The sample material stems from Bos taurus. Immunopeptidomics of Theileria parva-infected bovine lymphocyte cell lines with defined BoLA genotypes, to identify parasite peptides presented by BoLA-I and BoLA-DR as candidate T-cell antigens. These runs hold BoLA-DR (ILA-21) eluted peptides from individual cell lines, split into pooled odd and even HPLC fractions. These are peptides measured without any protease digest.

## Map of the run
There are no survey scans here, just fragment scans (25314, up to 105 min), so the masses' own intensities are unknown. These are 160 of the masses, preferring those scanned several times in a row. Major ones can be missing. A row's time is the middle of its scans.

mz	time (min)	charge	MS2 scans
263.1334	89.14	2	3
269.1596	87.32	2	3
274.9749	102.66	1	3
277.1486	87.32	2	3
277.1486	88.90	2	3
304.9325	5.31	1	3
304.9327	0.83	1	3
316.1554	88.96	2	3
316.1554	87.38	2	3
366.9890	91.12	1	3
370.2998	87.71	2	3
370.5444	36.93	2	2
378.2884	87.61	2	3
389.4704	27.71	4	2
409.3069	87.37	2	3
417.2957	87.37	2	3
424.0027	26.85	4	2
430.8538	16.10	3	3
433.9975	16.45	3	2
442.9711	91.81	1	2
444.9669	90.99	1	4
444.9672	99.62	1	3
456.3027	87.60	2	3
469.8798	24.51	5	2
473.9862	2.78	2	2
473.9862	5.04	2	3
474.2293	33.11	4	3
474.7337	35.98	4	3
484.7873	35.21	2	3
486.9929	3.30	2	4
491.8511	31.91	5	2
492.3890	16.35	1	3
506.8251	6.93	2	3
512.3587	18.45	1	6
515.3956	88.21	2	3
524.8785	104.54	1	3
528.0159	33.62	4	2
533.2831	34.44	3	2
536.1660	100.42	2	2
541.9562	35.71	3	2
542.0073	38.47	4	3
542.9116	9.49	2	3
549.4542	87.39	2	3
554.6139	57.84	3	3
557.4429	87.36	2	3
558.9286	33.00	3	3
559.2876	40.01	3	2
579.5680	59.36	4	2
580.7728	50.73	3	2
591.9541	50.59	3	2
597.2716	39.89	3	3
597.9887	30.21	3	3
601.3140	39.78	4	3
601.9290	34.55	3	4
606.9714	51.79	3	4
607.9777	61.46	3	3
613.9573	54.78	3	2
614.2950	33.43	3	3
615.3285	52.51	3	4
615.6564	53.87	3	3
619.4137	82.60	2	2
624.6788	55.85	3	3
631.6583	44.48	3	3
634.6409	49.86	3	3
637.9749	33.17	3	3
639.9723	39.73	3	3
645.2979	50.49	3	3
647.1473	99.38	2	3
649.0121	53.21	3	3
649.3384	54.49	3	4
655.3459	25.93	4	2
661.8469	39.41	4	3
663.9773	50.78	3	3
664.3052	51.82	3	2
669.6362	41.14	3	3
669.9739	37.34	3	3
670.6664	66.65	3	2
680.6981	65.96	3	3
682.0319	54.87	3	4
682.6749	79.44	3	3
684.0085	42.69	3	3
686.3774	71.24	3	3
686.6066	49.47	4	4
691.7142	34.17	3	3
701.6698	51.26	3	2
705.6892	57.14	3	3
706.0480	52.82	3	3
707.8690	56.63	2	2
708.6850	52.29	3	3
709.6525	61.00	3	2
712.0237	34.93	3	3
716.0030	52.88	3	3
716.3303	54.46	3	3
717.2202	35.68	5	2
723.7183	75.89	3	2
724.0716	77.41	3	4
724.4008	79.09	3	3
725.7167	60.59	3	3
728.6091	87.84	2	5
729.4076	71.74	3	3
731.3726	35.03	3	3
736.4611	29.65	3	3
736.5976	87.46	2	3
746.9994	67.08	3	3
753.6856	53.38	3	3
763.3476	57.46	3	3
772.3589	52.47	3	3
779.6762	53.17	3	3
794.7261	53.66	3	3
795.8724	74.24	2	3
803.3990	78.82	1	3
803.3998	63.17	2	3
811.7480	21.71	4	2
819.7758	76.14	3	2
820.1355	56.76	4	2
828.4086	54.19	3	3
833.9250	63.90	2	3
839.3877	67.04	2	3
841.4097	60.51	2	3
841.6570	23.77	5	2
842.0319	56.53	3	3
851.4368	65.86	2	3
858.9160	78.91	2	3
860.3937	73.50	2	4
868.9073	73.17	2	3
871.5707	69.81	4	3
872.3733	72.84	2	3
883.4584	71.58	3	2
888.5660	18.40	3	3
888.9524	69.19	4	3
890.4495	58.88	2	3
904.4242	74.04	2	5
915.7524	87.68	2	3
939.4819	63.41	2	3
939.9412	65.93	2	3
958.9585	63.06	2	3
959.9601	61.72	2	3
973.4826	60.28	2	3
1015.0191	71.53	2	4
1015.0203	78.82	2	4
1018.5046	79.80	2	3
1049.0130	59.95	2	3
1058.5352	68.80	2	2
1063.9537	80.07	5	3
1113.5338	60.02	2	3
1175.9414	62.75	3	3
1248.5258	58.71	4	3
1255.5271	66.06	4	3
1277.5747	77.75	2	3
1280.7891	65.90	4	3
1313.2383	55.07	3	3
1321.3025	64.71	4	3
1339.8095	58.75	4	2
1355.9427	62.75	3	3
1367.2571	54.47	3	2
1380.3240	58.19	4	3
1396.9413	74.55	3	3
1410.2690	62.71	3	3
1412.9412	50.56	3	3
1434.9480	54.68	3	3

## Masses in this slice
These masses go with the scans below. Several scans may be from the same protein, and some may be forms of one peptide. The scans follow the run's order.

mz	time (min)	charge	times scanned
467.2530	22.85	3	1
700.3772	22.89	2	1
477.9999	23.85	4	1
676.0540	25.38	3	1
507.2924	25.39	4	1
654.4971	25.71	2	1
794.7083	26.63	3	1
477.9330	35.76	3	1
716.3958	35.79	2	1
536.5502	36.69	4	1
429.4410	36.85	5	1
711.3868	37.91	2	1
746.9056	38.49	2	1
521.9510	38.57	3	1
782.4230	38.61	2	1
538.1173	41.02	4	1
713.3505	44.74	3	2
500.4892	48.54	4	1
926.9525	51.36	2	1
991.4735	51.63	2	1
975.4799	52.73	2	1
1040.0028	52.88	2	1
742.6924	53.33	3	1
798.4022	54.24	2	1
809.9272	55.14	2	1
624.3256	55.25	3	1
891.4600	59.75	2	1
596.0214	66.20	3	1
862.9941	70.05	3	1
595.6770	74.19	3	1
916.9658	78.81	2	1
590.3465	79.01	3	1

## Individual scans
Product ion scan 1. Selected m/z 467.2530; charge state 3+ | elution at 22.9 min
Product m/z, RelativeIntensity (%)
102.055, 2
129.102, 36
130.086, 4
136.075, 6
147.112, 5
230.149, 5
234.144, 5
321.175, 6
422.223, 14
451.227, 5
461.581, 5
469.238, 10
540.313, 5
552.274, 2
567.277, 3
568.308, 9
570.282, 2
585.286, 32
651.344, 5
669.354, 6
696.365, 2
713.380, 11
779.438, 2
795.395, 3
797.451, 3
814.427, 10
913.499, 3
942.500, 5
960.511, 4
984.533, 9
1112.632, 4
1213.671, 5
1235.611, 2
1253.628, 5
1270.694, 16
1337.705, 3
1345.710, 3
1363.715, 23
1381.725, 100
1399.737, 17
Fragment annotation:
147.112 → y1+ +K
234.144 → y2+ +S
321.175 → y3+ +S
422.223 → y4+ +T
585.286 → y5+ +Y
713.380 → y6+ +K
814.427 → y7+ +T
913.499 → y8+ +V
984.533 → y9+ +A
1112.632 → y10+ +K
1213.671 → y11+ +T
1270.694 → y12+ +G
1253.628 → b12+
129.102 → y1-H2O+
130.086 → y1-NH3+
567.277 → y5-H2O+
469.238 → b5-H2O+
568.308 → b6-H2O+
669.354 → b7-H2O+
797.451 → b8-H2O+
960.511 → b9-H2O+
1235.611 → b12-H2O+
102.055 → a1+
1399.737 → precursor+
230.149 → int. TK
136.075 → Y immonium
Likeliest peptide: EGTKAVTKYTSSK - very high

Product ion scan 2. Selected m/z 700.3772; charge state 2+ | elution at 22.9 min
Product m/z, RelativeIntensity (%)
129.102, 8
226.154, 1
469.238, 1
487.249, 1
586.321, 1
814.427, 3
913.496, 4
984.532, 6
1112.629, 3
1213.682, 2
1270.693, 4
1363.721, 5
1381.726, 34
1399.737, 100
Same neutral mass as scan 1, at another charge and at about the same time. Shared peaks include scan 1's y7+, y8+, y9+, y10+, y11+ and y12+.
Fragment annotation:
814.427 → y7+
913.496 → y8+ +V
984.532 → y9+ +A
1112.629 → y10+ +K
1213.682 → y11+ +T
1270.693 → y12+ +G
487.249 → b5+
586.321 → b6+ +V
129.102 → y1-H2O+
469.238 → b5-H2O+
1399.737 → precursor+
Likeliest peptide: EGTKAVTKYTSSK - very high

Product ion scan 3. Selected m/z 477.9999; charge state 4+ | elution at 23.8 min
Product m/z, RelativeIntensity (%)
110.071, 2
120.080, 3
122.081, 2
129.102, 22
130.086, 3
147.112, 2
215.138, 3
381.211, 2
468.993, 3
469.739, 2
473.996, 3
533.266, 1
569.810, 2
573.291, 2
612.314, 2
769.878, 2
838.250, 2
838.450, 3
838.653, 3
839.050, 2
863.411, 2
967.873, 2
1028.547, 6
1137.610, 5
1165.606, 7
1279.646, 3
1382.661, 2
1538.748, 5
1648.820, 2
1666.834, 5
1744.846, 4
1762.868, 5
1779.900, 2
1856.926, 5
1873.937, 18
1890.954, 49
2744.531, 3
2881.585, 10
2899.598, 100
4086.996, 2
Fragment annotation:
147.112 → y1+ +K
381.211 → y3+ +SF
612.314 → y5+ +CK
863.411 → y7+ +HN
1538.748 → y12+
769.878 → y12++
1666.834 → y13+ +K
1779.900 → y14+ +L
1762.868 → b14+
129.102 → y1-H2O+
130.086 → y1-NH3+
1648.820 → y13-H2O+
1028.547 → b8-H2O+
1165.606 → b9-H2O+
1279.646 → b10-H2O+
1382.661 → b11-H2O+
1744.846 → b14-H2O+
215.138 → a2+
110.071 → H immonium
120.080 → F immonium
Likeliest peptide: ELKKFREDHNCKSFK - very high

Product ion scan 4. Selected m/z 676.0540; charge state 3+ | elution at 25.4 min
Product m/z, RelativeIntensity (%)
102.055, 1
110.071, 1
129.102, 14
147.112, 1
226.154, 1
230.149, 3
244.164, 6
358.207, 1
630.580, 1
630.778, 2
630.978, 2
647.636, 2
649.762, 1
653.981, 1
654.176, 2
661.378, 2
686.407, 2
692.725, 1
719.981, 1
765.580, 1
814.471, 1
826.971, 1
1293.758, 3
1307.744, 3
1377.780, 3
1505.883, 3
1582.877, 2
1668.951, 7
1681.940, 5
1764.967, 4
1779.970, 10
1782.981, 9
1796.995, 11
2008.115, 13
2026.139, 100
Fragment annotation:
147.112 → y1+ +K
244.164 → y2+ +P
686.407 → y6+
814.471 → y7+ +Q
1377.780 → y12+
1505.883 → y13+ +K
1668.951 → y14+ +Y
1796.995 → y15+ +Q
230.149 → b2+ +TK
358.207 → b3+ +Q
1582.877 → b13+
1681.940 → b14+ +V
1782.981 → b15+ +T
129.102 → y1-H2O+
226.154 → y2-H2O+
1779.970 → y15-NH3+
1764.967 → b15-H2O+
2026.139 → precursor+
102.055 → E immonium
110.071 → H immonium
Likeliest peptide: TKQYKALKNHQLEVTPK - very high

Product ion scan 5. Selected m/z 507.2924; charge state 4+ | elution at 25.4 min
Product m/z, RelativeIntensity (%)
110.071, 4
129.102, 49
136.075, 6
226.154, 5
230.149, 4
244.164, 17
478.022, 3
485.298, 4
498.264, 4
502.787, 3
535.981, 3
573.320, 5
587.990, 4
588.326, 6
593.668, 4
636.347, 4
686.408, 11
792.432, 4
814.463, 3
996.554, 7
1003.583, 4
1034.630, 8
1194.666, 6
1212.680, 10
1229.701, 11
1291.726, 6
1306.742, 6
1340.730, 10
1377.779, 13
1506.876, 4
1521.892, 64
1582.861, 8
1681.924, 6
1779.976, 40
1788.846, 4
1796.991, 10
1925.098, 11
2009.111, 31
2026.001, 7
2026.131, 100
Same neutral mass as scan 4, at another charge and at about the same time. Shared peaks include scan 4's b2+, b13+, b14+, y2+, y6+, y7+, y12+ and y15+.
Fragment annotation:
244.164 → y2+ +PK
573.320 → y5+ +EVT
686.408 → y6+ +L
814.463 → y7+ +Q
1306.742 → y11+
1377.779 → y12+ +A
1796.991 → y15+ +QYK
1925.098 → y16+ +K
230.149 → b2+ +TK
1212.680 → b10+
1340.730 → b11+ +Q
1582.861 → b13+ +LE
1681.924 → b14+ +V
129.102 → y1-H2O+
226.154 → y2-H2O+
588.326 → y10-H2O++
1779.976 → y15-NH3+
1194.666 → b10-H2O+
502.787 → precursor-H2O++++
2026.131 → precursor+
110.071 → H immonium
136.075 → Y immonium
Likeliest peptide: TKQYKALKNHQLEVTPK - very high

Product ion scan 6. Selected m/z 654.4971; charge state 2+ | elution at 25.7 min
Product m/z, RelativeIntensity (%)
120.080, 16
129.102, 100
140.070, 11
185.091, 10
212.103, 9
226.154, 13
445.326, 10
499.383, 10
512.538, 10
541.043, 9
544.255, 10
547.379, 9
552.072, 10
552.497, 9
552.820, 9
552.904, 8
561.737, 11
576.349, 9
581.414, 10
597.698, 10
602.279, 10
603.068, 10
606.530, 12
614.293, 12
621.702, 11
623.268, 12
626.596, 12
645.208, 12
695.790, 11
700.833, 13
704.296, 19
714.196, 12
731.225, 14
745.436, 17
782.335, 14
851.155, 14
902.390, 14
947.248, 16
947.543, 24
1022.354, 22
Fragment annotation: no ion series assigned
Likeliest peptide: none found

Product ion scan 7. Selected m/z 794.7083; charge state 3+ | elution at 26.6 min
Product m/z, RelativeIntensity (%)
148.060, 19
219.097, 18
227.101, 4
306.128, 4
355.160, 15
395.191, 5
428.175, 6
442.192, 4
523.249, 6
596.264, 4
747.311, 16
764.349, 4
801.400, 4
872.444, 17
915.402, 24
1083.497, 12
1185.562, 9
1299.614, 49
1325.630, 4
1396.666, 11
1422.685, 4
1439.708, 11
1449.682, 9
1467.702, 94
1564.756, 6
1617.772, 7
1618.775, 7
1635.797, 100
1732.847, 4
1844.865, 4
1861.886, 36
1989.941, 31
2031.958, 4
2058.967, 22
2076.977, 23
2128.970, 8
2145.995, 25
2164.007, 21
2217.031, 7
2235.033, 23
Fragment annotation:
148.060 → y1+ +E
219.097 → y2+ +A
306.128 → y3+ +S
747.311 → y7+
915.402 → y9+ +PA
1083.497 → y11+ +PA
801.400 → b8+
872.444 → b9+ +A
1185.562 → b12+ +PSE
1299.614 → b13+ +N
1396.666 → b14+ +P
1467.702 → b15+ +A
1564.756 → b16+ +P
1635.797 → b17+ +A
1732.847 → b18+ +P
1861.886 → b19+ +E
1989.941 → b20+ +Q
2076.977 → b21+ +S
2164.007 → b22+ +S
2235.033 → b23+ +A
1449.682 → b15-H2O+
1617.772 → b17-H2O+
1618.775 → b17-NH3+
1844.865 → b19-NH3+
2058.967 → b21-H2O+
2145.995 → b22-H2O+
2217.031 → b23-H2O+
1439.708 → a15+
227.101 → int. PE
355.160 → int. PEQ
395.191 → int. PAPE
428.175 → int. PSEN
442.192 → int. PEQS
523.249 → int. PAPEQ
596.264 → int. PSENPA
Likeliest peptide: GKETKAGEAPSENPAPAPEQSSAE - very high

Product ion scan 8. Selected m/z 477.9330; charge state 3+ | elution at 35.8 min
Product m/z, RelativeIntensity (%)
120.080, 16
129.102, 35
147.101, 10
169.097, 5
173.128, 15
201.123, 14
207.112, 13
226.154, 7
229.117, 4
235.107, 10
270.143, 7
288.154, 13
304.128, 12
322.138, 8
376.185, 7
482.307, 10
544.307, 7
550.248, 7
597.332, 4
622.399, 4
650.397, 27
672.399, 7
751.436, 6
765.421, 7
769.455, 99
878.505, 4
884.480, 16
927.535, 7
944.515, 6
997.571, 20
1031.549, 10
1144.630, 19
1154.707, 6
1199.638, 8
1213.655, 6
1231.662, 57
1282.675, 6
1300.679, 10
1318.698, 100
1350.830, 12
Fragment annotation:
544.307 → y5+
672.399 → y6+ +K
769.455 → y7+ +P
884.480 → y8+ +D
997.571 → y9+ +I
1231.662 → y11+ +SF
1318.698 → y12+ +S
201.123 → b2+ +LS
288.154 → b3+ +S
1144.630 → b10+
751.436 → y7-H2O+
1213.655 → y11-H2O+
1300.679 → y12-H2O+
270.143 → b3-H2O+
173.128 → a2+
169.097 → int. PA
207.112 → int. SF-CO
226.154 → int. PK
229.117 → int. ID
235.107 → int. SF
304.128 → int. SSF-H2O
322.138 → int. SSF
376.185 → int. FID
482.307 → int. PKKQ
650.397 → int. PKKQPA
120.080 → F immonium
Likeliest peptide: LSSFIDPKKQPAT - very high

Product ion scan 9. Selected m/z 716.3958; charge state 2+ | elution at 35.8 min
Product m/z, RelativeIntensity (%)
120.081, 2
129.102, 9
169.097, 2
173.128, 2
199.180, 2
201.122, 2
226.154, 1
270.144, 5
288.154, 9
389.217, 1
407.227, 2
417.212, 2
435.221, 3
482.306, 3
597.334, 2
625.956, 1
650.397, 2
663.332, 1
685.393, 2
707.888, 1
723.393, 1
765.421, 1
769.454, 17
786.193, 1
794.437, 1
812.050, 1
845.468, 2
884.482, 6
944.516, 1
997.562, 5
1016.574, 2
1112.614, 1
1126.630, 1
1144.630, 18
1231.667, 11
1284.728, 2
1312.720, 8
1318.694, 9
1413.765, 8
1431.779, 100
The same neutral mass as scan 8, at another charge and at about the same time. The peaks in common include scan 8's b2+, b3+, b10+, y7+, y8+, y9+, y11+ and y12+.
Fragment annotation:
769.454 → y7+
884.482 → y8+ +D
997.562 → y9+ +I
1231.667 → y11+ +SF
1318.694 → y12+ +S
201.122 → b2+ +LS
288.154 → b3+ +S
435.221 → b4+ +F
663.332 → b6+ +ID
1016.574 → b9+ +PKK
1144.630 → b10+ +Q
1312.720 → b12+ +PA
270.144 → b3-H2O+
417.212 → b4-H2O+
1126.630 → b10-H2O+
173.128 → a2+
407.227 → a4+
1284.728 → a12+
1431.779 → precursor+
169.097 → int. PA
226.154 → int. PK
482.306 → int. PKKQ
650.397 → int. PKKQPA
120.081 → F immonium
Likeliest peptide: LSSFIDPKKQPAT - very high

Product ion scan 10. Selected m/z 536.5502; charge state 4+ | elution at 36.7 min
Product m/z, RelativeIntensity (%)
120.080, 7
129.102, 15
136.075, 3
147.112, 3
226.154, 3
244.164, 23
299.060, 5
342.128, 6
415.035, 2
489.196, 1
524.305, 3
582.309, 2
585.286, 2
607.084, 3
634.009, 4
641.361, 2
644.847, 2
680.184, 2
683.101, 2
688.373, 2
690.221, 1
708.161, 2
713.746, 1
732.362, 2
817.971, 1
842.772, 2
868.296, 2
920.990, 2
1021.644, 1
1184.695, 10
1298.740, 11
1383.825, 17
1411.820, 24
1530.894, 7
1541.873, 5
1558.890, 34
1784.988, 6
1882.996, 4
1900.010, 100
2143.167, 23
Fragment annotation:
147.112 → y1+ +K
244.164 → y2+ +P
585.286 → y5+ +PED
1184.695 → b9+
1298.740 → b10+ +N
1411.820 → b11+ +I
1558.890 → b12+ +F
1784.988 → b14+ +PE
1900.010 → b15+ +D
634.009 → b15+++
129.102 → y1-H2O+
226.154 → y2-H2O+
641.361 → b10-NH3++
1541.873 → b12-NH3+
1882.996 → b15-NH3+
1383.825 → a11+
1530.894 → a12+
2143.167 → precursor+
342.128 → int. PED
489.196 → int. FPED
120.080 → F immonium
136.075 → Y immonium
Likeliest peptide: RPRYKRLVDNIFPEDPK - high

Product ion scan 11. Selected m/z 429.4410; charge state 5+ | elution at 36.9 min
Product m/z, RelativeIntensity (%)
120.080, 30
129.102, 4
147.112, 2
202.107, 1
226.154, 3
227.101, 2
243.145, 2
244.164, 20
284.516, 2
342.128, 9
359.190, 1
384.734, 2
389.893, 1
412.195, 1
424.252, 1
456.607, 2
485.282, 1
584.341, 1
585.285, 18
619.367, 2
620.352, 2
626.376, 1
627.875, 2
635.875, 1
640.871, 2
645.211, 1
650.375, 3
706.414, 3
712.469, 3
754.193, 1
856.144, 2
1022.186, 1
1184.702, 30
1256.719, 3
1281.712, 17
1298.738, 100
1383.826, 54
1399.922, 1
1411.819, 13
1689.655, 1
Same neutral mass as scan 10, at another charge and at about the same time. The peaks in common include that scan's b9+, b10+, b11+, y1+, y2+ and y5+.
Fragment annotation:
147.112 → y1+ +K
244.164 → y2+ +P
359.190 → y3+ +D
585.285 → y5+ +PE
1184.702 → b9+
1298.738 → b10+ +N
1411.819 → b11+ +I
706.414 → b11++
129.102 → y1-H2O+
226.154 → y2-H2O+
584.341 → b9-NH3++
1281.712 → b10-NH3+
640.871 → b10-H2O++
1383.826 → a11+
227.101 → int. PE
342.128 → int. PED
120.080 → F immonium
Likeliest peptide: RPRYKRLVDNIFPEDPK - high

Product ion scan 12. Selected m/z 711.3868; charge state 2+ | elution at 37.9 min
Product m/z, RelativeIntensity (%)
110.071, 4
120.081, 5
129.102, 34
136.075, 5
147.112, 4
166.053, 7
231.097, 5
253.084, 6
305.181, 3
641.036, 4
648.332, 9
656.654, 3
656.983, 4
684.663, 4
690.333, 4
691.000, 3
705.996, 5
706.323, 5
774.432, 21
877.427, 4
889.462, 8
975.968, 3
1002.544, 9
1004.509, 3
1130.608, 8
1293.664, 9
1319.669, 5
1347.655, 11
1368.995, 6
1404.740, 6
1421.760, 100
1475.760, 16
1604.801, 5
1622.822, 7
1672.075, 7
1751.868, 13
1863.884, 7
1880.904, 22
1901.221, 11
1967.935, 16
Fragment annotation:
147.112 → y1+ +K
305.181 → y3+ +SA
774.432 → y8+
889.462 → y9+ +D
1002.544 → y10+ +L
1130.608 → y11+ +Q
1293.664 → y12+ +Y
648.332 → b5+
1004.509 → b9+
129.102 → y1-H2O+
1421.760 → precursor+
136.075 → Y immonium
Likeliest peptide: KYQLDPTASISAK - very high

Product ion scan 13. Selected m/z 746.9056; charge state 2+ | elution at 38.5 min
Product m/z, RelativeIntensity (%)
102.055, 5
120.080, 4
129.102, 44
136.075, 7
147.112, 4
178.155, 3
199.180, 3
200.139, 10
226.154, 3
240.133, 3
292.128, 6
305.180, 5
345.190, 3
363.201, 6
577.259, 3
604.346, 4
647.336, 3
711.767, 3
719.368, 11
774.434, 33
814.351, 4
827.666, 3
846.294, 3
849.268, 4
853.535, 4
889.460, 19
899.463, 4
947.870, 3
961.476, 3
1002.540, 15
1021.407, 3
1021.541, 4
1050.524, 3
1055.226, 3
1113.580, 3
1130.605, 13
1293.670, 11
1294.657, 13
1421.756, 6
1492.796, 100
Relative to scan 12, this peptide measures about 71.04 Da heavier. Recurring here: scan 12's y1+, y3+, y8+, y9+, y10+, y11+ and y12+. Shifted by that mass: that scan's b5+ to 719.368 (b6+ here).
Fragment annotation:
147.112 → y1+ +K
305.180 → y3+ +SA
774.434 → y8+
889.460 → y9+ +D
1002.540 → y10+ +L
1130.605 → y11+ +Q
1293.670 → y12+ +Y
647.336 → y12++
1421.756 → y13+ +K
200.139 → b2+ +AK
363.201 → b3+ +Y
604.346 → b5+ +QL
719.368 → b6+ +D
129.102 → y1-H2O+
1113.580 → y11-NH3+
345.190 → b3-H2O+
899.463 → b8-H2O+
1492.796 → precursor+
292.128 → int. YQ
136.075 → Y immonium
Likeliest peptide: AKYQLDPTASISAK - very high

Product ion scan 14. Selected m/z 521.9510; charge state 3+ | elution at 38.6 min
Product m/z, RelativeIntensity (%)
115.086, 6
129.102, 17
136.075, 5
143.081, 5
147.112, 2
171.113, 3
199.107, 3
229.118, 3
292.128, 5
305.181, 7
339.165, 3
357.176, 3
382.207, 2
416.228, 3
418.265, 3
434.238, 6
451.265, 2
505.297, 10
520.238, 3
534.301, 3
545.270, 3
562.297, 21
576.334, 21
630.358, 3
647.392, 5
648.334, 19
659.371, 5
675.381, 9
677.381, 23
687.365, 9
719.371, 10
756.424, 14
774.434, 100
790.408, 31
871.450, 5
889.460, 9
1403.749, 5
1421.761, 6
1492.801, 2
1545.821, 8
Relative to scan 13, the neutral mass is about 71.03 Da heavier. Recurring here: that scan's y1+, y3+, y8+, y9+ and y13+. Moved by the same mass: scan 13's b3+ to 434.238 (b4+ here), b5+ to 675.381 (b6+ here), b6+ to 790.408 (b7+ here).
Fragment annotation:
147.112 → y1+ +K
305.181 → y3+ +SA
418.265 → y4+ +I
505.297 → y5+ +S
576.334 → y6+ +A
677.381 → y7+ +T
774.434 → y8+ +P
889.460 → y9+ +D
1421.761 → y13+
1492.801 → y14+ +A
143.081 → b2+ +AA
434.238 → b4+ +KY
562.297 → b5+ +Q
675.381 → b6+ +L
790.408 → b7+ +D
129.102 → y1-H2O+
659.371 → y7-H2O+
756.424 → y8-H2O+
871.450 → y9-H2O+
1403.749 → y13-H2O+
416.228 → b4-H2O+
545.270 → b5-NH3+
115.086 → a2+
534.301 → a5+
171.113 → int. PT-CO
199.107 → int. PT
229.118 → int. LD
292.128 → int. YQ
357.176 → int. QLD
520.238 → int. YQLD
136.075 → Y immonium
Likeliest peptide: AAKYQLDPTASISAK - very high

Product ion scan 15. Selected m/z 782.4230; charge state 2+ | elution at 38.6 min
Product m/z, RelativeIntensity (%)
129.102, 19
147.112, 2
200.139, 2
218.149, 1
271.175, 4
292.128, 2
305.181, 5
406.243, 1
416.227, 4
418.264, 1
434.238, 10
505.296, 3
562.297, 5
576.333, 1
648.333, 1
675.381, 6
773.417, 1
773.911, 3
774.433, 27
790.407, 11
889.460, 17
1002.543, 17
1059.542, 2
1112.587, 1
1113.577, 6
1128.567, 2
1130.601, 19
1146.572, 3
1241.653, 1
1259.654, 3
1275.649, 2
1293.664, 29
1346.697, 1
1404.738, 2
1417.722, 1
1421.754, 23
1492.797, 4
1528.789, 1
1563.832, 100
The same neutral mass as scan 14, in a different charge state and at about the same time. Recurring here: that scan's y3+, y4+, y5+, y6+, y8+, y9+, y13+ and y14+.
Fragment annotation:
147.112 → y1+ +K
218.149 → y2+ +A
305.181 → y3+ +S
418.264 → y4+ +I
505.296 → y5+ +S
576.333 → y6+ +A
774.433 → y8+ +PT
889.460 → y9+ +D
1002.543 → y10+ +L
1130.601 → y11+ +Q
1293.664 → y12+ +Y
1421.754 → y13+ +K
1492.797 → y14+ +A
271.175 → b3+ +AAK
434.238 → b4+ +Y
562.297 → b5+ +Q
675.381 → b6+ +L
790.407 → b7+ +D
1059.542 → b10+ +PTA
1146.572 → b11+ +S
1259.654 → b12+ +I
1346.697 → b13+ +S
1417.722 → b14+ +A
129.102 → y1-H2O+
200.139 → y2-H2O+
1112.587 → y11-H2O+
1113.577 → y11-NH3+
1275.649 → y12-H2O+
1404.738 → y13-NH3+
416.227 → b4-H2O+
1128.567 → b11-H2O+
1241.653 → b12-H2O+
406.243 → a4+
773.417 → precursor-H2O++
773.911 → precursor-NH3++
1563.832 → precursor+
292.128 → int. YQ
Likeliest peptide: AAKYQLDPTASISAK - very high

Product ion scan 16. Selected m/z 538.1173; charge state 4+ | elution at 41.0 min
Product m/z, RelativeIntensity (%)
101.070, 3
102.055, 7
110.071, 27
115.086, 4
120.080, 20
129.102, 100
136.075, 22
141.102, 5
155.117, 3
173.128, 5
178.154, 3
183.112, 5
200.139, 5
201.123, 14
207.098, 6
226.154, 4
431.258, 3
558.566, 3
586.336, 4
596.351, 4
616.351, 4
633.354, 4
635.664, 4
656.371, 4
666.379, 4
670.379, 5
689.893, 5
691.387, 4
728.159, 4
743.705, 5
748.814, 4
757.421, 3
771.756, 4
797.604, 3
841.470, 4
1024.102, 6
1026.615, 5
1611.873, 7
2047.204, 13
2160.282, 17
Fragment annotation: no ion series assigned
Likeliest peptide: no confident match

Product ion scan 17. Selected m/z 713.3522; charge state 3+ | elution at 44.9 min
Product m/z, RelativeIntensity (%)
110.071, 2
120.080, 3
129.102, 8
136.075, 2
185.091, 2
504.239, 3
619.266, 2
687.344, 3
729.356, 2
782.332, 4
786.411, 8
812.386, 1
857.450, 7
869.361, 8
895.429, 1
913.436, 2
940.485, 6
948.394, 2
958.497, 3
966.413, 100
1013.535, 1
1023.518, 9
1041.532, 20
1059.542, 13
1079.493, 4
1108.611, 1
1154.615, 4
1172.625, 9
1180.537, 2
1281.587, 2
Fragment annotation:
504.239 → y4+
619.266 → y5+ +D
782.332 → y6+ +Y
869.361 → y7+ +S
966.413 → y8+ +P
1079.493 → y9+ +L
1180.537 → y10+ +T
1281.587 → y11+ +T
687.344 → b6+
786.411 → b7+ +V
857.450 → b8+ +A
958.497 → b9+ +T
1059.542 → b10+ +T
1172.625 → b11+ +L
948.394 → y8-H2O+
940.485 → b9-H2O+
1041.532 → b10-H2O+
1154.615 → b11-H2O+
185.091 → int. PS
136.075 → Y immonium
Likeliest peptide: KPPSYNVATTLPSYDEAER - very high

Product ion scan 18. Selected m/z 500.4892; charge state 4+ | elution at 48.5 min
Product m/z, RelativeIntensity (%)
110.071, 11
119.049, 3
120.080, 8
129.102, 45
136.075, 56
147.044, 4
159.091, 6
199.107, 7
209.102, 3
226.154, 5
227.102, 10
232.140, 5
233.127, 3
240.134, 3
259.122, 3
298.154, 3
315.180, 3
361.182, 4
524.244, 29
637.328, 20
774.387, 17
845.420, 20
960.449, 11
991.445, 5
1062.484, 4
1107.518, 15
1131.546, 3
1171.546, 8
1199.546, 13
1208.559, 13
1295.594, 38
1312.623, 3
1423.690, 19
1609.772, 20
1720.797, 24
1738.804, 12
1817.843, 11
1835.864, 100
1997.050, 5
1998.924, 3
Fragment annotation:
232.140 → y2+ +GR
361.182 → y3+ +E
524.244 → y4+ +Y
637.328 → y5+ +I
774.387 → y6+ +H
845.420 → y7+ +A
960.449 → y8+ +D
1107.518 → y9+ +F
1208.559 → y10+ +T
1295.594 → y11+ +S
1423.690 → y12+ +K
1609.772 → y13+ +W
1738.804 → y14+ +E
1835.864 → y15+ +P
1720.797 → y14-H2O+
1817.843 → y15-H2O+
233.127 → a2+
1998.924 → precursor+
199.107 → int. PE-CO
209.102 → int. AH
227.102 → int. PE
315.180 → int. WK
110.071 → H immonium
120.080 → F immonium
136.075 → Y immonium
159.091 → W immonium
Likeliest peptide: YPEWKSTFDAHIYEGR - very high

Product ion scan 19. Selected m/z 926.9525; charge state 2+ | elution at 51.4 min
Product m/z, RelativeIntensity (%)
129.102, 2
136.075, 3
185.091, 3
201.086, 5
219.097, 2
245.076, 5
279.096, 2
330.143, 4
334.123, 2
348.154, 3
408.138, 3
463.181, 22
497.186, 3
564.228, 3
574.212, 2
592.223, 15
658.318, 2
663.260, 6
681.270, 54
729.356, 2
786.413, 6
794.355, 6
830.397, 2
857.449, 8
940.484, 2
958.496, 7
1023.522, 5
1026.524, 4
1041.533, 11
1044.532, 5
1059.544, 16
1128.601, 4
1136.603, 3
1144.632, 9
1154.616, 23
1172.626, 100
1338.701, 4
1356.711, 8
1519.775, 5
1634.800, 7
Compared with scan 17, this peptide measures about 285.14 Da lighter. Recurring here: that scan's b7+, b8+, b9+, b10+ and b11+. Shifted by that mass: that scan's y4+ to 219.097 (y2+ here), y5+ to 334.123 (y3+ here), y6+ to 497.186 (y4+ here), y8+ to 681.270 (y6+ here), y9+ to 794.355 (y7+ here).
Fragment annotation:
219.097 → y2+ +EA
334.123 → y3+ +D
497.186 → y4+ +Y
681.270 → y6+ +PS
794.355 → y7+ +L
786.413 → b7+
857.449 → b8+ +A
958.496 → b9+ +T
1059.544 → b10+ +T
1172.626 → b11+ +L
1356.711 → b13+ +PS
1519.775 → b14+ +Y
1634.800 → b15+ +D
201.086 → y2-H2O+
663.260 → y6-H2O+
940.484 → b9-H2O+
1041.533 → b10-H2O+
1154.616 → b11-H2O+
1338.701 → b13-H2O+
1144.632 → a11+
185.091 → int. PS
245.076 → int. DE
279.096 → int. YD
330.143 → int. PSY-H2O
348.154 → int. PSY
408.138 → int. YDE
463.181 → int. PSYD
592.223 → int. PSYDE
658.318 → int. PPSYNV
136.075 → Y immonium
Likeliest peptide: KPPSYNVATTLPSYDEA - very high

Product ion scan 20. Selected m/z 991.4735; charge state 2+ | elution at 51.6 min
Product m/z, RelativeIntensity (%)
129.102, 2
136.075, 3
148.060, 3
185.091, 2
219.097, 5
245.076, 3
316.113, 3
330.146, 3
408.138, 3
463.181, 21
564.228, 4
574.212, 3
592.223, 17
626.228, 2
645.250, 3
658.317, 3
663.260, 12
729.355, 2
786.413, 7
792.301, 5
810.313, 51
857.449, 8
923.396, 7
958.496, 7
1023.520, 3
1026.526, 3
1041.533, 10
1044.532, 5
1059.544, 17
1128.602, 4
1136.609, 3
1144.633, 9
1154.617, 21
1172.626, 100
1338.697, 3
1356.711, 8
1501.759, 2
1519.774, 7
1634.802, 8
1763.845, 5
Compared with scan 19, this peptide measures about 129.04 Da heavier. Recurring here: that scan's b7+, b8+, b9+, b10+, b11+, b13+, b14+ and b15+. Moved by the same mass: that scan's y4+ to 626.228 (y5+ here), y6+ to 810.313 (y7+ here), y7+ to 923.396 (y8+ here).
Fragment annotation:
148.060 → y1+ +E
219.097 → y2+ +A
626.228 → y5+ +YDE
810.313 → y7+ +PS
923.396 → y8+ +L
786.413 → b7+
857.449 → b8+ +A
958.496 → b9+ +T
1059.544 → b10+ +T
1172.626 → b11+ +L
1356.711 → b13+ +PS
1519.774 → b14+ +Y
1634.802 → b15+ +D
1763.845 → b16+ +E
792.301 → y7-H2O+
1041.533 → b10-H2O+
1154.617 → b11-H2O+
1338.697 → b13-H2O+
1501.759 → b14-H2O+
1144.633 → a11+
185.091 → int. PS
245.076 → int. DE
316.113 → int. DEA
408.138 → int. YDE
463.181 → int. PSYD
592.223 → int. PSYDE
658.317 → int. PPSYNV
663.260 → int. PSYDEA
136.075 → Y immonium
Likeliest peptide: KPPSYNVATTLPSYDEAE - very high

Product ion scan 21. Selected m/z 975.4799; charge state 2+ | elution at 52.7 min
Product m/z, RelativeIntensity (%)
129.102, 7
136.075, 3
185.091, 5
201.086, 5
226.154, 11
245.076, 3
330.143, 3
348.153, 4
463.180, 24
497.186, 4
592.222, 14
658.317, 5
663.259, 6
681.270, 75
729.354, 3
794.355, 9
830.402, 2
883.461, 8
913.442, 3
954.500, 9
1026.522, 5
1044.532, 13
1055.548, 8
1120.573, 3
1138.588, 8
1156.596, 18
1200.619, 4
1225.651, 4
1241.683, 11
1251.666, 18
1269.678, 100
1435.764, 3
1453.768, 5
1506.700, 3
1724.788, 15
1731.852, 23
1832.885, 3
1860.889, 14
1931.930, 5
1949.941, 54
Against scan 19, the neutral mass is about 97.05 Da heavier. Recurring here: scan 19's y4+, y6+ and y7+. Shifted by that mass: that scan's b7+ to 883.461 (b8+ here), b8+ to 954.500 (b9+ here), b9+ to 1055.548 (b10+ here), b10+ to 1156.596 (b11+ here), b11+ to 1269.678 (b12+ here).
Fragment annotation:
497.186 → y4+
681.270 → y6+ +PS
794.355 → y7+ +L
1724.788 → y16+
226.154 → b2+ +PK
883.461 → b8+
954.500 → b9+ +A
1055.548 → b10+ +T
1156.596 → b11+ +T
1269.678 → b12+ +L
1453.768 → b14+ +PS
1731.852 → b16+ +YD
1860.889 → b17+ +E
201.086 → y2-H2O+
663.259 → y6-H2O+
1138.588 → b11-H2O+
1251.666 → b12-H2O+
1435.764 → b14-H2O+
1241.683 → a12+
1949.941 → precursor+
185.091 → int. PS
245.076 → int. DE
330.143 → int. PSY-H2O
348.153 → int. PSY
463.180 → int. PSYD
592.222 → int. PSYDE
658.317 → int. PPSYNV
136.075 → Y immonium
Likeliest peptide: PKPPSYNVATTLPSYDEA - very high

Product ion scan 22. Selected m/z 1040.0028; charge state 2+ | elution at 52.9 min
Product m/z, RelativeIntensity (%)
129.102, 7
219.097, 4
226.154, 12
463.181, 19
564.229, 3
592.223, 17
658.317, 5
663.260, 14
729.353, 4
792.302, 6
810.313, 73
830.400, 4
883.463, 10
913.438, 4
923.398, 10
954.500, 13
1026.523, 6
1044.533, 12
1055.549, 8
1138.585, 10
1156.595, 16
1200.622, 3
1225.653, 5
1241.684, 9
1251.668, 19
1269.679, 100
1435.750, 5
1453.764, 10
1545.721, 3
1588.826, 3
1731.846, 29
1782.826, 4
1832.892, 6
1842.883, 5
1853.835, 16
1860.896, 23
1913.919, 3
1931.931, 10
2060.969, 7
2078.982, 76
Compared with scan 20, this peptide measures about 97.06 Da heavier. The peaks in common include that scan's y2+, y7+ and y8+. Shifted by that mass: scan 20's b7+ to 883.463 (b8+ here), b8+ to 954.500 (b9+ here), b9+ to 1055.549 (b10+ here), b10+ to 1156.595 (b11+ here), b11+ to 1269.679 (b12+ here).
Fragment annotation:
219.097 → y2+ +AE
810.313 → y7+
923.398 → y8+ +L
1853.835 → y17+
226.154 → b2+ +PK
883.463 → b8+
954.500 → b9+ +A
1055.549 → b10+ +T
1156.595 → b11+ +T
1269.679 → b12+ +L
1453.764 → b14+ +PS
1731.846 → b16+ +YD
1860.896 → b17+ +E
1931.931 → b18+ +A
792.302 → y7-H2O+
1138.585 → b11-H2O+
1251.668 → b12-H2O+
1435.750 → b14-H2O+
1842.883 → b17-H2O+
1913.919 → b18-H2O+
1241.684 → a12+
1832.892 → a17+
2078.982 → precursor+
463.181 → int. PSYD
592.223 → int. PSYDE
658.317 → int. PPSYNV
663.260 → int. PSYDEA
Likeliest peptide: PKPPSYNVATTLPSYDEAE - very high

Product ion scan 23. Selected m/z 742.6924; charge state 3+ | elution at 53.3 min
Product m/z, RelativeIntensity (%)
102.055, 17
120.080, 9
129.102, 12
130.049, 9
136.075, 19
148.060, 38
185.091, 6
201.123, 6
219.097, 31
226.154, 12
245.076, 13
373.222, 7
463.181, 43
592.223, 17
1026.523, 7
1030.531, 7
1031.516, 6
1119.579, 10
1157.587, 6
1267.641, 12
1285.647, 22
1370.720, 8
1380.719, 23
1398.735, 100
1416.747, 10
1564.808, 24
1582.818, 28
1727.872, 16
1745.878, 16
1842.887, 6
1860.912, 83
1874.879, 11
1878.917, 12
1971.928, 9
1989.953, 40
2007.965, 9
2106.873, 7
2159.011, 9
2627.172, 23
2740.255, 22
Against scan 22, this peptide measures about 147.06 Da heavier. Recurring here: that scan's y2+. Moved by the same mass: scan 22's b2+ to 373.222 (b3+ here), b8+ to 1030.531 (b9+ here), b12+ to 1416.747 (b13+ here), b16+ to 1878.917 (b17+ here), b17+ to 2007.965 (b18+ here).
Fragment annotation:
148.060 → y1+ +E
219.097 → y2+ +A
373.222 → b3+ +FPK
1030.531 → b9+
1416.747 → b13+
1878.917 → b17+
2007.965 → b18+ +E
130.049 → y1-H2O+
1285.647 → b12-H2O+
1398.735 → b13-H2O+
1582.818 → b15-H2O+
1745.878 → b16-H2O+
1860.912 → b17-H2O+
1989.953 → b18-H2O+
185.091 → int. PS
226.154 → int. PK
245.076 → int. DE
463.181 → int. PSYD
592.223 → int. PSYDE
102.055 → E immonium
120.080 → F immonium
136.075 → Y immonium
Likeliest peptide: FPKPPSYNVATTLPSYDEAE - high

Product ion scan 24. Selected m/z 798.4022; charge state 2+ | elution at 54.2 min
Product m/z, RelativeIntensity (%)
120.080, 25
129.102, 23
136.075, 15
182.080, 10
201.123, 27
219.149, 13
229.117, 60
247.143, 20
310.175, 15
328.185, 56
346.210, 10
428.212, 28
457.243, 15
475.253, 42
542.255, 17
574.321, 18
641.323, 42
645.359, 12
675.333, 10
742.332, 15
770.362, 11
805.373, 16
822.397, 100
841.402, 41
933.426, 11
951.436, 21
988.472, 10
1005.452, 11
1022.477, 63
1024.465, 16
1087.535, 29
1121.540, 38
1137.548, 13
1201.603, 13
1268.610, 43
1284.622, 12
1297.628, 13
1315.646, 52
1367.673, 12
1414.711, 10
Fragment annotation:
182.080 → y1+ +Y
822.397 → y7+
951.436 → y8+ +E
1022.477 → y9+ +A
1121.540 → y10+ +V
1268.610 → y11+ +F
1367.673 → y12+ +V
229.117 → b2+ +EV
328.185 → b3+ +V
475.253 → b4+ +F
574.321 → b5+ +V
645.359 → b6+ +A
1201.603 → b11+
1315.646 → b12+ +N
1414.711 → b13+ +V
805.373 → y7-NH3+
933.426 → y8-H2O+
1005.452 → y9-NH3+
675.333 → y12-H2O++
310.175 → b3-H2O+
457.243 → b4-H2O+
1297.628 → b12-H2O+
201.123 → a2+
219.149 → int. VF-CO
247.143 → int. VF
346.210 → int. VVF
428.212 → int. PDSK
542.255 → int. PDSKN
641.323 → int. PDSKNV
120.080 → F immonium
136.075 → Y immonium
Likeliest peptide: EVVFVAEPDSKNVY - very high

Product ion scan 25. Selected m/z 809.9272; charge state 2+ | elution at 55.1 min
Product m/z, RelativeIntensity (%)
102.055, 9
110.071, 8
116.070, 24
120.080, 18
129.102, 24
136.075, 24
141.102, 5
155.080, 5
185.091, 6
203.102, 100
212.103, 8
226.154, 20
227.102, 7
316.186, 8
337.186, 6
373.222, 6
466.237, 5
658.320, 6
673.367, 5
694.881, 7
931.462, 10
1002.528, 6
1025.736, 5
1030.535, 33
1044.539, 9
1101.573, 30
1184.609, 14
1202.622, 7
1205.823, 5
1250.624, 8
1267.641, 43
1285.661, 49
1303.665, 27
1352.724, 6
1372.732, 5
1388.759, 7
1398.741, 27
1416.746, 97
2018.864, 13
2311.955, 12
Against scan 23, this peptide measures about 607.22 Da lighter. Recurring here: scan 23's b3+, b9+ and b13+.
Fragment annotation:
203.102 → y2+ +PS
316.186 → y3+ +L
373.222 → b3+ +FPK
931.462 → b8+
466.237 → b8++
1030.535 → b9+ +V
1101.573 → b10+ +A
1202.622 → b11+ +T
1303.665 → b12+ +T
1416.746 → b13+ +L
185.091 → y2-H2O+
1184.609 → b11-H2O+
1285.661 → b12-H2O+
1398.741 → b13-H2O+
1388.759 → a13+
226.154 → int. PK
658.320 → int. PPSYNV
120.080 → F immonium
136.075 → Y immonium
Likeliest peptide: FPKPPSYNVATTLPS - very high

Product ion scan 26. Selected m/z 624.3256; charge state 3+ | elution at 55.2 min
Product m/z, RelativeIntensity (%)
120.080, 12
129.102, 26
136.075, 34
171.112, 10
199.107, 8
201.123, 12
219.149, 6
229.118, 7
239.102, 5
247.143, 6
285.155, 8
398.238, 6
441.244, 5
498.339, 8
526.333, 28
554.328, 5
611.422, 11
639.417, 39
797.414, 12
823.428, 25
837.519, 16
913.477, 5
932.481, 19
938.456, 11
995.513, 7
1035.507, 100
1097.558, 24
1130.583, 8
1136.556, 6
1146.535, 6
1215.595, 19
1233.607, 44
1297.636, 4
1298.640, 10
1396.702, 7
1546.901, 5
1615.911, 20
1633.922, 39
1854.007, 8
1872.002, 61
Against scan 24, this peptide measures about 275.17 Da heavier. Recurring here: scan 24's b2+. Shifted by that mass: that scan's y7+ to 1097.558 (y9+ here), y9+ to 1297.636 (y11+ here), y10+ to 1396.702 (y12+ here).
Fragment annotation:
1097.558 → y9+
1297.636 → y11+ +AE
1396.702 → y12+ +V
229.118 → b2+ +EV
1298.640 → b12-NH3+
201.123 → a2+
120.080 → F immonium
136.075 → Y immonium
Likeliest peptide: EVVFVAEPDSKNVYKF - high
Apparently also in the isolation window: IKGQVIPTPDIRIDSYG/3 at m/z 624.68, with y2+ 239.102, b5+ 526.333, b6+ 639.417, y7+ 823.428, b8+ 837.519, y8+ 938.456, y9+ 1035.507, y10+ 1136.556, y11+ 1233.607, b14+ 1546.901, b15+ 1633.922

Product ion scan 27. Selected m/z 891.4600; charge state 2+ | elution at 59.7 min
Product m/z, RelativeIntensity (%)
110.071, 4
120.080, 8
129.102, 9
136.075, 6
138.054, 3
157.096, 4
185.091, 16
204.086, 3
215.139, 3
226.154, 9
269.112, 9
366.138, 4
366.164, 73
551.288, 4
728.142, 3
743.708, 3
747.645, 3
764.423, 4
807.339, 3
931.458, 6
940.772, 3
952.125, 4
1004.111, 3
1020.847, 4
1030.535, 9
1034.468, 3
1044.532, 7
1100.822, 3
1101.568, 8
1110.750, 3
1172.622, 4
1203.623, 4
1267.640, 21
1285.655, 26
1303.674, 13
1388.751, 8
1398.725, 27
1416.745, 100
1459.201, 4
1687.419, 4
Relative to scan 25, this peptide measures about 163.07 Da heavier. Shared peaks include scan 25's b8+, b9+, b10+ and b13+. Shifted by that mass: scan 25's y2+ to 366.164 (y3+ here).
Fragment annotation:
269.112 → y2+ +SY
366.164 → y3+ +P
931.458 → b8+
1030.535 → b9+ +V
1101.568 → b10+ +A
551.288 → b10++
1416.745 → b13+ +TTL
1285.655 → b12-H2O+
1398.725 → b13-H2O+
1388.751 → a13+
157.096 → int. PS-CO
185.091 → int. PS
215.139 → int. TL
226.154 → int. PK
120.080 → F immonium
136.075 → Y immonium
Likeliest peptide: FPKPPSYNVATTLPSY - high

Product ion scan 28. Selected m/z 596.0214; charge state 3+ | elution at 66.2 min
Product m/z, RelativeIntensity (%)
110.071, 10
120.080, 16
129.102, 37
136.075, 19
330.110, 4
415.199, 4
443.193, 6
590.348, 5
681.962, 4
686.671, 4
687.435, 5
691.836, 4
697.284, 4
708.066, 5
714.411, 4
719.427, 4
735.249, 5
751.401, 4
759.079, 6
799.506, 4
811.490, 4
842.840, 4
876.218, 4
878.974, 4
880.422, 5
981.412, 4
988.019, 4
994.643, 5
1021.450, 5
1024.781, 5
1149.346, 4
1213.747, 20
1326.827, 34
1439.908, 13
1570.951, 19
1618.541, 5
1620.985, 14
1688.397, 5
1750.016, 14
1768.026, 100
Fragment annotation:
687.435 → y6+
1213.747 → y11+
1326.827 → y12+ +L
1439.908 → y13+ +L
1570.951 → y14+ +M
330.110 → b3-NH3+
443.193 → b4-NH3+
1620.985 → b15-H2O+
811.490 → b15-NH3++
590.348 → precursor-NH3+++
Likeliest peptide: QSMLLADKVLKLLGKE - high

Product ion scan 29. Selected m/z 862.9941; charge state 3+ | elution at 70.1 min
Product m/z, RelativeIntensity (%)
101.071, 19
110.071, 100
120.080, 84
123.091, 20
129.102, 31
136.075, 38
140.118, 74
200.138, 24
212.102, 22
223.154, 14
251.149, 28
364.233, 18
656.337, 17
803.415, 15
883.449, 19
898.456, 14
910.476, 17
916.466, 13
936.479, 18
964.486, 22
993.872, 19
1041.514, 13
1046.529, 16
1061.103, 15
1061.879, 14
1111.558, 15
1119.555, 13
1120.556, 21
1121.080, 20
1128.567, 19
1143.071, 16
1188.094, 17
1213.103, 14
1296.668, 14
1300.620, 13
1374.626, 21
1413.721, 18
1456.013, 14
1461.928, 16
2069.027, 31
Fragment annotation: no ion series assigned
Likeliest peptide: no confident match

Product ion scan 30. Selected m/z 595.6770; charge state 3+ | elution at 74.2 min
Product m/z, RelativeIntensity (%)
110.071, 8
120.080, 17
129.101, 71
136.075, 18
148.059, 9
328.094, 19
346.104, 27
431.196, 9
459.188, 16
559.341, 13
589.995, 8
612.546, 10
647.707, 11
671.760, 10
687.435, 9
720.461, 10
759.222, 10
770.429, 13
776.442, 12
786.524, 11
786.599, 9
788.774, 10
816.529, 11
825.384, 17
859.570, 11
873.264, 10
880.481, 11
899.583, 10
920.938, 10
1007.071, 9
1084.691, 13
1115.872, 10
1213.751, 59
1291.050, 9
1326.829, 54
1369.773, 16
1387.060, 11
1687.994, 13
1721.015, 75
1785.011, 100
Relative to scan 28, this peptide measures about 1.03 Da lighter. Recurring here: that scan's y6+, y11+ and y12+.
Fragment annotation:
148.059 → y1+ +E
559.341 → y5+
687.435 → y6+ +K
899.583 → y8+ +VL
1213.751 → y11+ +ADK
1326.829 → y12+ +L
720.461 → y13++ +L
346.104 → b3+ +[Gln->pyro-Glu]-QSM[Oxidation]
459.188 → b4+ +L
328.094 → b3-H2O+
431.196 → a4+
589.995 → precursor-NH3+++
1785.011 → precursor+
Likeliest peptide: [Gln->pyro-Glu]-QSM[Oxidation]LLADKVLKLLGKE - high

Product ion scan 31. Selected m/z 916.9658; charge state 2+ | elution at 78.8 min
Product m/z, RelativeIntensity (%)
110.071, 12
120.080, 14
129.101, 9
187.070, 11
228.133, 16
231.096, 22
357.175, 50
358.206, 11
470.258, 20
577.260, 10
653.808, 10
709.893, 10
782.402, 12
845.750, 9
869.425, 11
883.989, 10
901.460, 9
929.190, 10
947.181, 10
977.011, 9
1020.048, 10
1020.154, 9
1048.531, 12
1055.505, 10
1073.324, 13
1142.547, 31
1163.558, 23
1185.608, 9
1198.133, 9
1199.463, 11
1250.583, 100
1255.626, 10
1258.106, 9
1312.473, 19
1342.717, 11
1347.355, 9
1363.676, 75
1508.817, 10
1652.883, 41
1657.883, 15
Fragment annotation:
358.206 → y3+ +NPK
901.460 → y8+
1048.531 → y9+ +F
1163.558 → y10+ +D
1250.583 → y11+ +S
1363.676 → y12+ +I
228.133 → b2+ +LN
357.175 → b3+ +E
470.258 → b4+ +I
129.101 → y1-H2O+
120.080 → F immonium
Likeliest peptide: LNEIISDFDSLLDNPK - very high

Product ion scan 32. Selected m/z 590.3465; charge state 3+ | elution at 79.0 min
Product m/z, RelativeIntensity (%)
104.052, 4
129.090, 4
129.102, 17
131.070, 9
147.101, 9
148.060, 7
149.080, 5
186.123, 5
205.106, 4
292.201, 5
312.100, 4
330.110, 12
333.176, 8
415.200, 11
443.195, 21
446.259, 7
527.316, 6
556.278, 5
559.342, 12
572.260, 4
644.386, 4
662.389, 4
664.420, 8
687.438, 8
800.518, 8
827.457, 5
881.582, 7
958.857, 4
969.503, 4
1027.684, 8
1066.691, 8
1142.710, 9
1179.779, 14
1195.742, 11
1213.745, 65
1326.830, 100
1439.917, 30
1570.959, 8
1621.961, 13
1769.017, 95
Compared with scan 30, the neutral mass is about 15.99 Da lighter. Recurring here: that scan's y1+, y5+, y6+, y11+ and y12+. Moved by the same mass: that scan's b3+ to 330.110, b4+ to 443.195.
Fragment annotation:
148.060 → y1+ +E
333.176 → y3+ +GK
446.259 → y4+ +L
559.342 → y5+ +L
687.438 → y6+ +K
800.518 → y7+ +L
1027.684 → y9+ +KV
1142.710 → y10+ +D
1213.745 → y11+ +A
1326.830 → y12+ +L
1439.917 → y13+ +L
1570.959 → y14+ +M
330.110 → b3+ +[Gln->pyro-Glu]-QSM
443.195 → b4+ +L
556.278 → b5+ +L
969.503 → b9+
662.389 → b12++ +LKL
1621.961 → b15+ +LGK
881.582 → y8-H2O+
1195.742 → y11-H2O+
312.100 → b3-H2O+
415.200 → a4+
1769.017 → precursor+
186.123 → int. GK
104.052 → M immonium
Likeliest peptide: [Gln->pyro-Glu]-QSMLLADKVLKLLGKE - very high

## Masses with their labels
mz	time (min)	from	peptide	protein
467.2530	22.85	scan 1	EGTKAVTKYTSSK	Histone H2B type 1 (P62808) (or a close relative)
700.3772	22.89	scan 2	EGTKAVTKYTSSK	Histone H2B type 1 (P62808) (or a close relative)
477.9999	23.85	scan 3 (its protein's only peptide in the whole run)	ELKKFREDHNCKSFK	GALNT7 (rests on one peptide)
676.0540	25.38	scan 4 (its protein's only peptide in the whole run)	TKQYKALKNHQLEVTPK	TAOK3 (rests on one peptide)
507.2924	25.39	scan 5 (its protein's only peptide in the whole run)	TKQYKALKNHQLEVTPK	TAOK3 (rests on one peptide)
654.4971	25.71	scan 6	not assigned	-
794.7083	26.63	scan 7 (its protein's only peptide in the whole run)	GKETKAGEAPSENPAPAPEQSSAE	YBX3 (rests on one peptide)
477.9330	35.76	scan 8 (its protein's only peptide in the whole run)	LSSFIDPKKQPAT	APOA2 (rests on one peptide)
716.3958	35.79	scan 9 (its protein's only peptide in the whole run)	LSSFIDPKKQPAT	APOA2 (rests on one peptide)
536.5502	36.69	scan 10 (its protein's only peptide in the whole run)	RPRYKRLVDNIFPEDPK	EFR3A (rests on one peptide)
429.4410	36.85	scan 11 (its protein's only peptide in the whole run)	RPRYKRLVDNIFPEDPK	EFR3A (rests on one peptide)
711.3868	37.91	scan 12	KYQLDPTASISAK	VDAC2
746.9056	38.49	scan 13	AKYQLDPTASISAK	VDAC2
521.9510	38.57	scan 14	AAKYQLDPTASISAK	VDAC2
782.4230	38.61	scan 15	AAKYQLDPTASISAK	VDAC2
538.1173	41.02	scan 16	not assigned	-
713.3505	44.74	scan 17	KPPSYNVATTLPSYDEAER	NDFIP1
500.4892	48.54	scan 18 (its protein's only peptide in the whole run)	YPEWKSTFDAHIYEGR	PRKCD (rests on one peptide)
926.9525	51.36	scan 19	KPPSYNVATTLPSYDEA	NDFIP1
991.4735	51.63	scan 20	KPPSYNVATTLPSYDEAE	NDFIP1
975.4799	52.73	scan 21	PKPPSYNVATTLPSYDEA	NDFIP1
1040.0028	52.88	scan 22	PKPPSYNVATTLPSYDEAE	NDFIP1
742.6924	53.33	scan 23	FPKPPSYNVATTLPSYDEAE	NDFIP1
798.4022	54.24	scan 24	EVVFVAEPDSKNVY	RPN2
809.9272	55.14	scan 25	FPKPPSYNVATTLPS	NDFIP1
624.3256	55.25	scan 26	EVVFVAEPDSKNVYKF	RPN2
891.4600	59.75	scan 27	FPKPPSYNVATTLPSY	NDFIP1
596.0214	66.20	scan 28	QSMLLADKVLKLLGKE	TOMM70
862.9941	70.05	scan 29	not assigned	-
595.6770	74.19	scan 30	[Gln->pyro-Glu]-QSM[Oxidation]LLADKVLKLLGKE	TOMM70
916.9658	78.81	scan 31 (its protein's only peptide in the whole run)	LNEIISDFDSLLDNPK	ADCY3 (rests on one peptide)
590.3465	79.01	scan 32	[Gln->pyro-Glu]-QSMLLADKVLKLLGKE	TOMM70

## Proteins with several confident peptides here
- Scans 12, 13, 14 and 15: 3 peptides of Non-selective voltage-gated ion channel VDAC2 (VDAC2, P68002). These scans cover residues 233-247 of its 294 residues.
- Scans 17, 19, 20, 21, 22, 23, 25 and 27: 8 peptides of Nedd4 family interacting protein 1 (NDFIP1, A0A3Q1MAX3). These scans cover residues 70-90 of its 230 residues.
- Scans 24 and 26: 2 peptides of Dolichyl-diphosphooligosaccharide--protein glycosyltransferase subunit 2 (RPN2, Q3SZI6). These scans cover residues 446-461 of its 631 residues.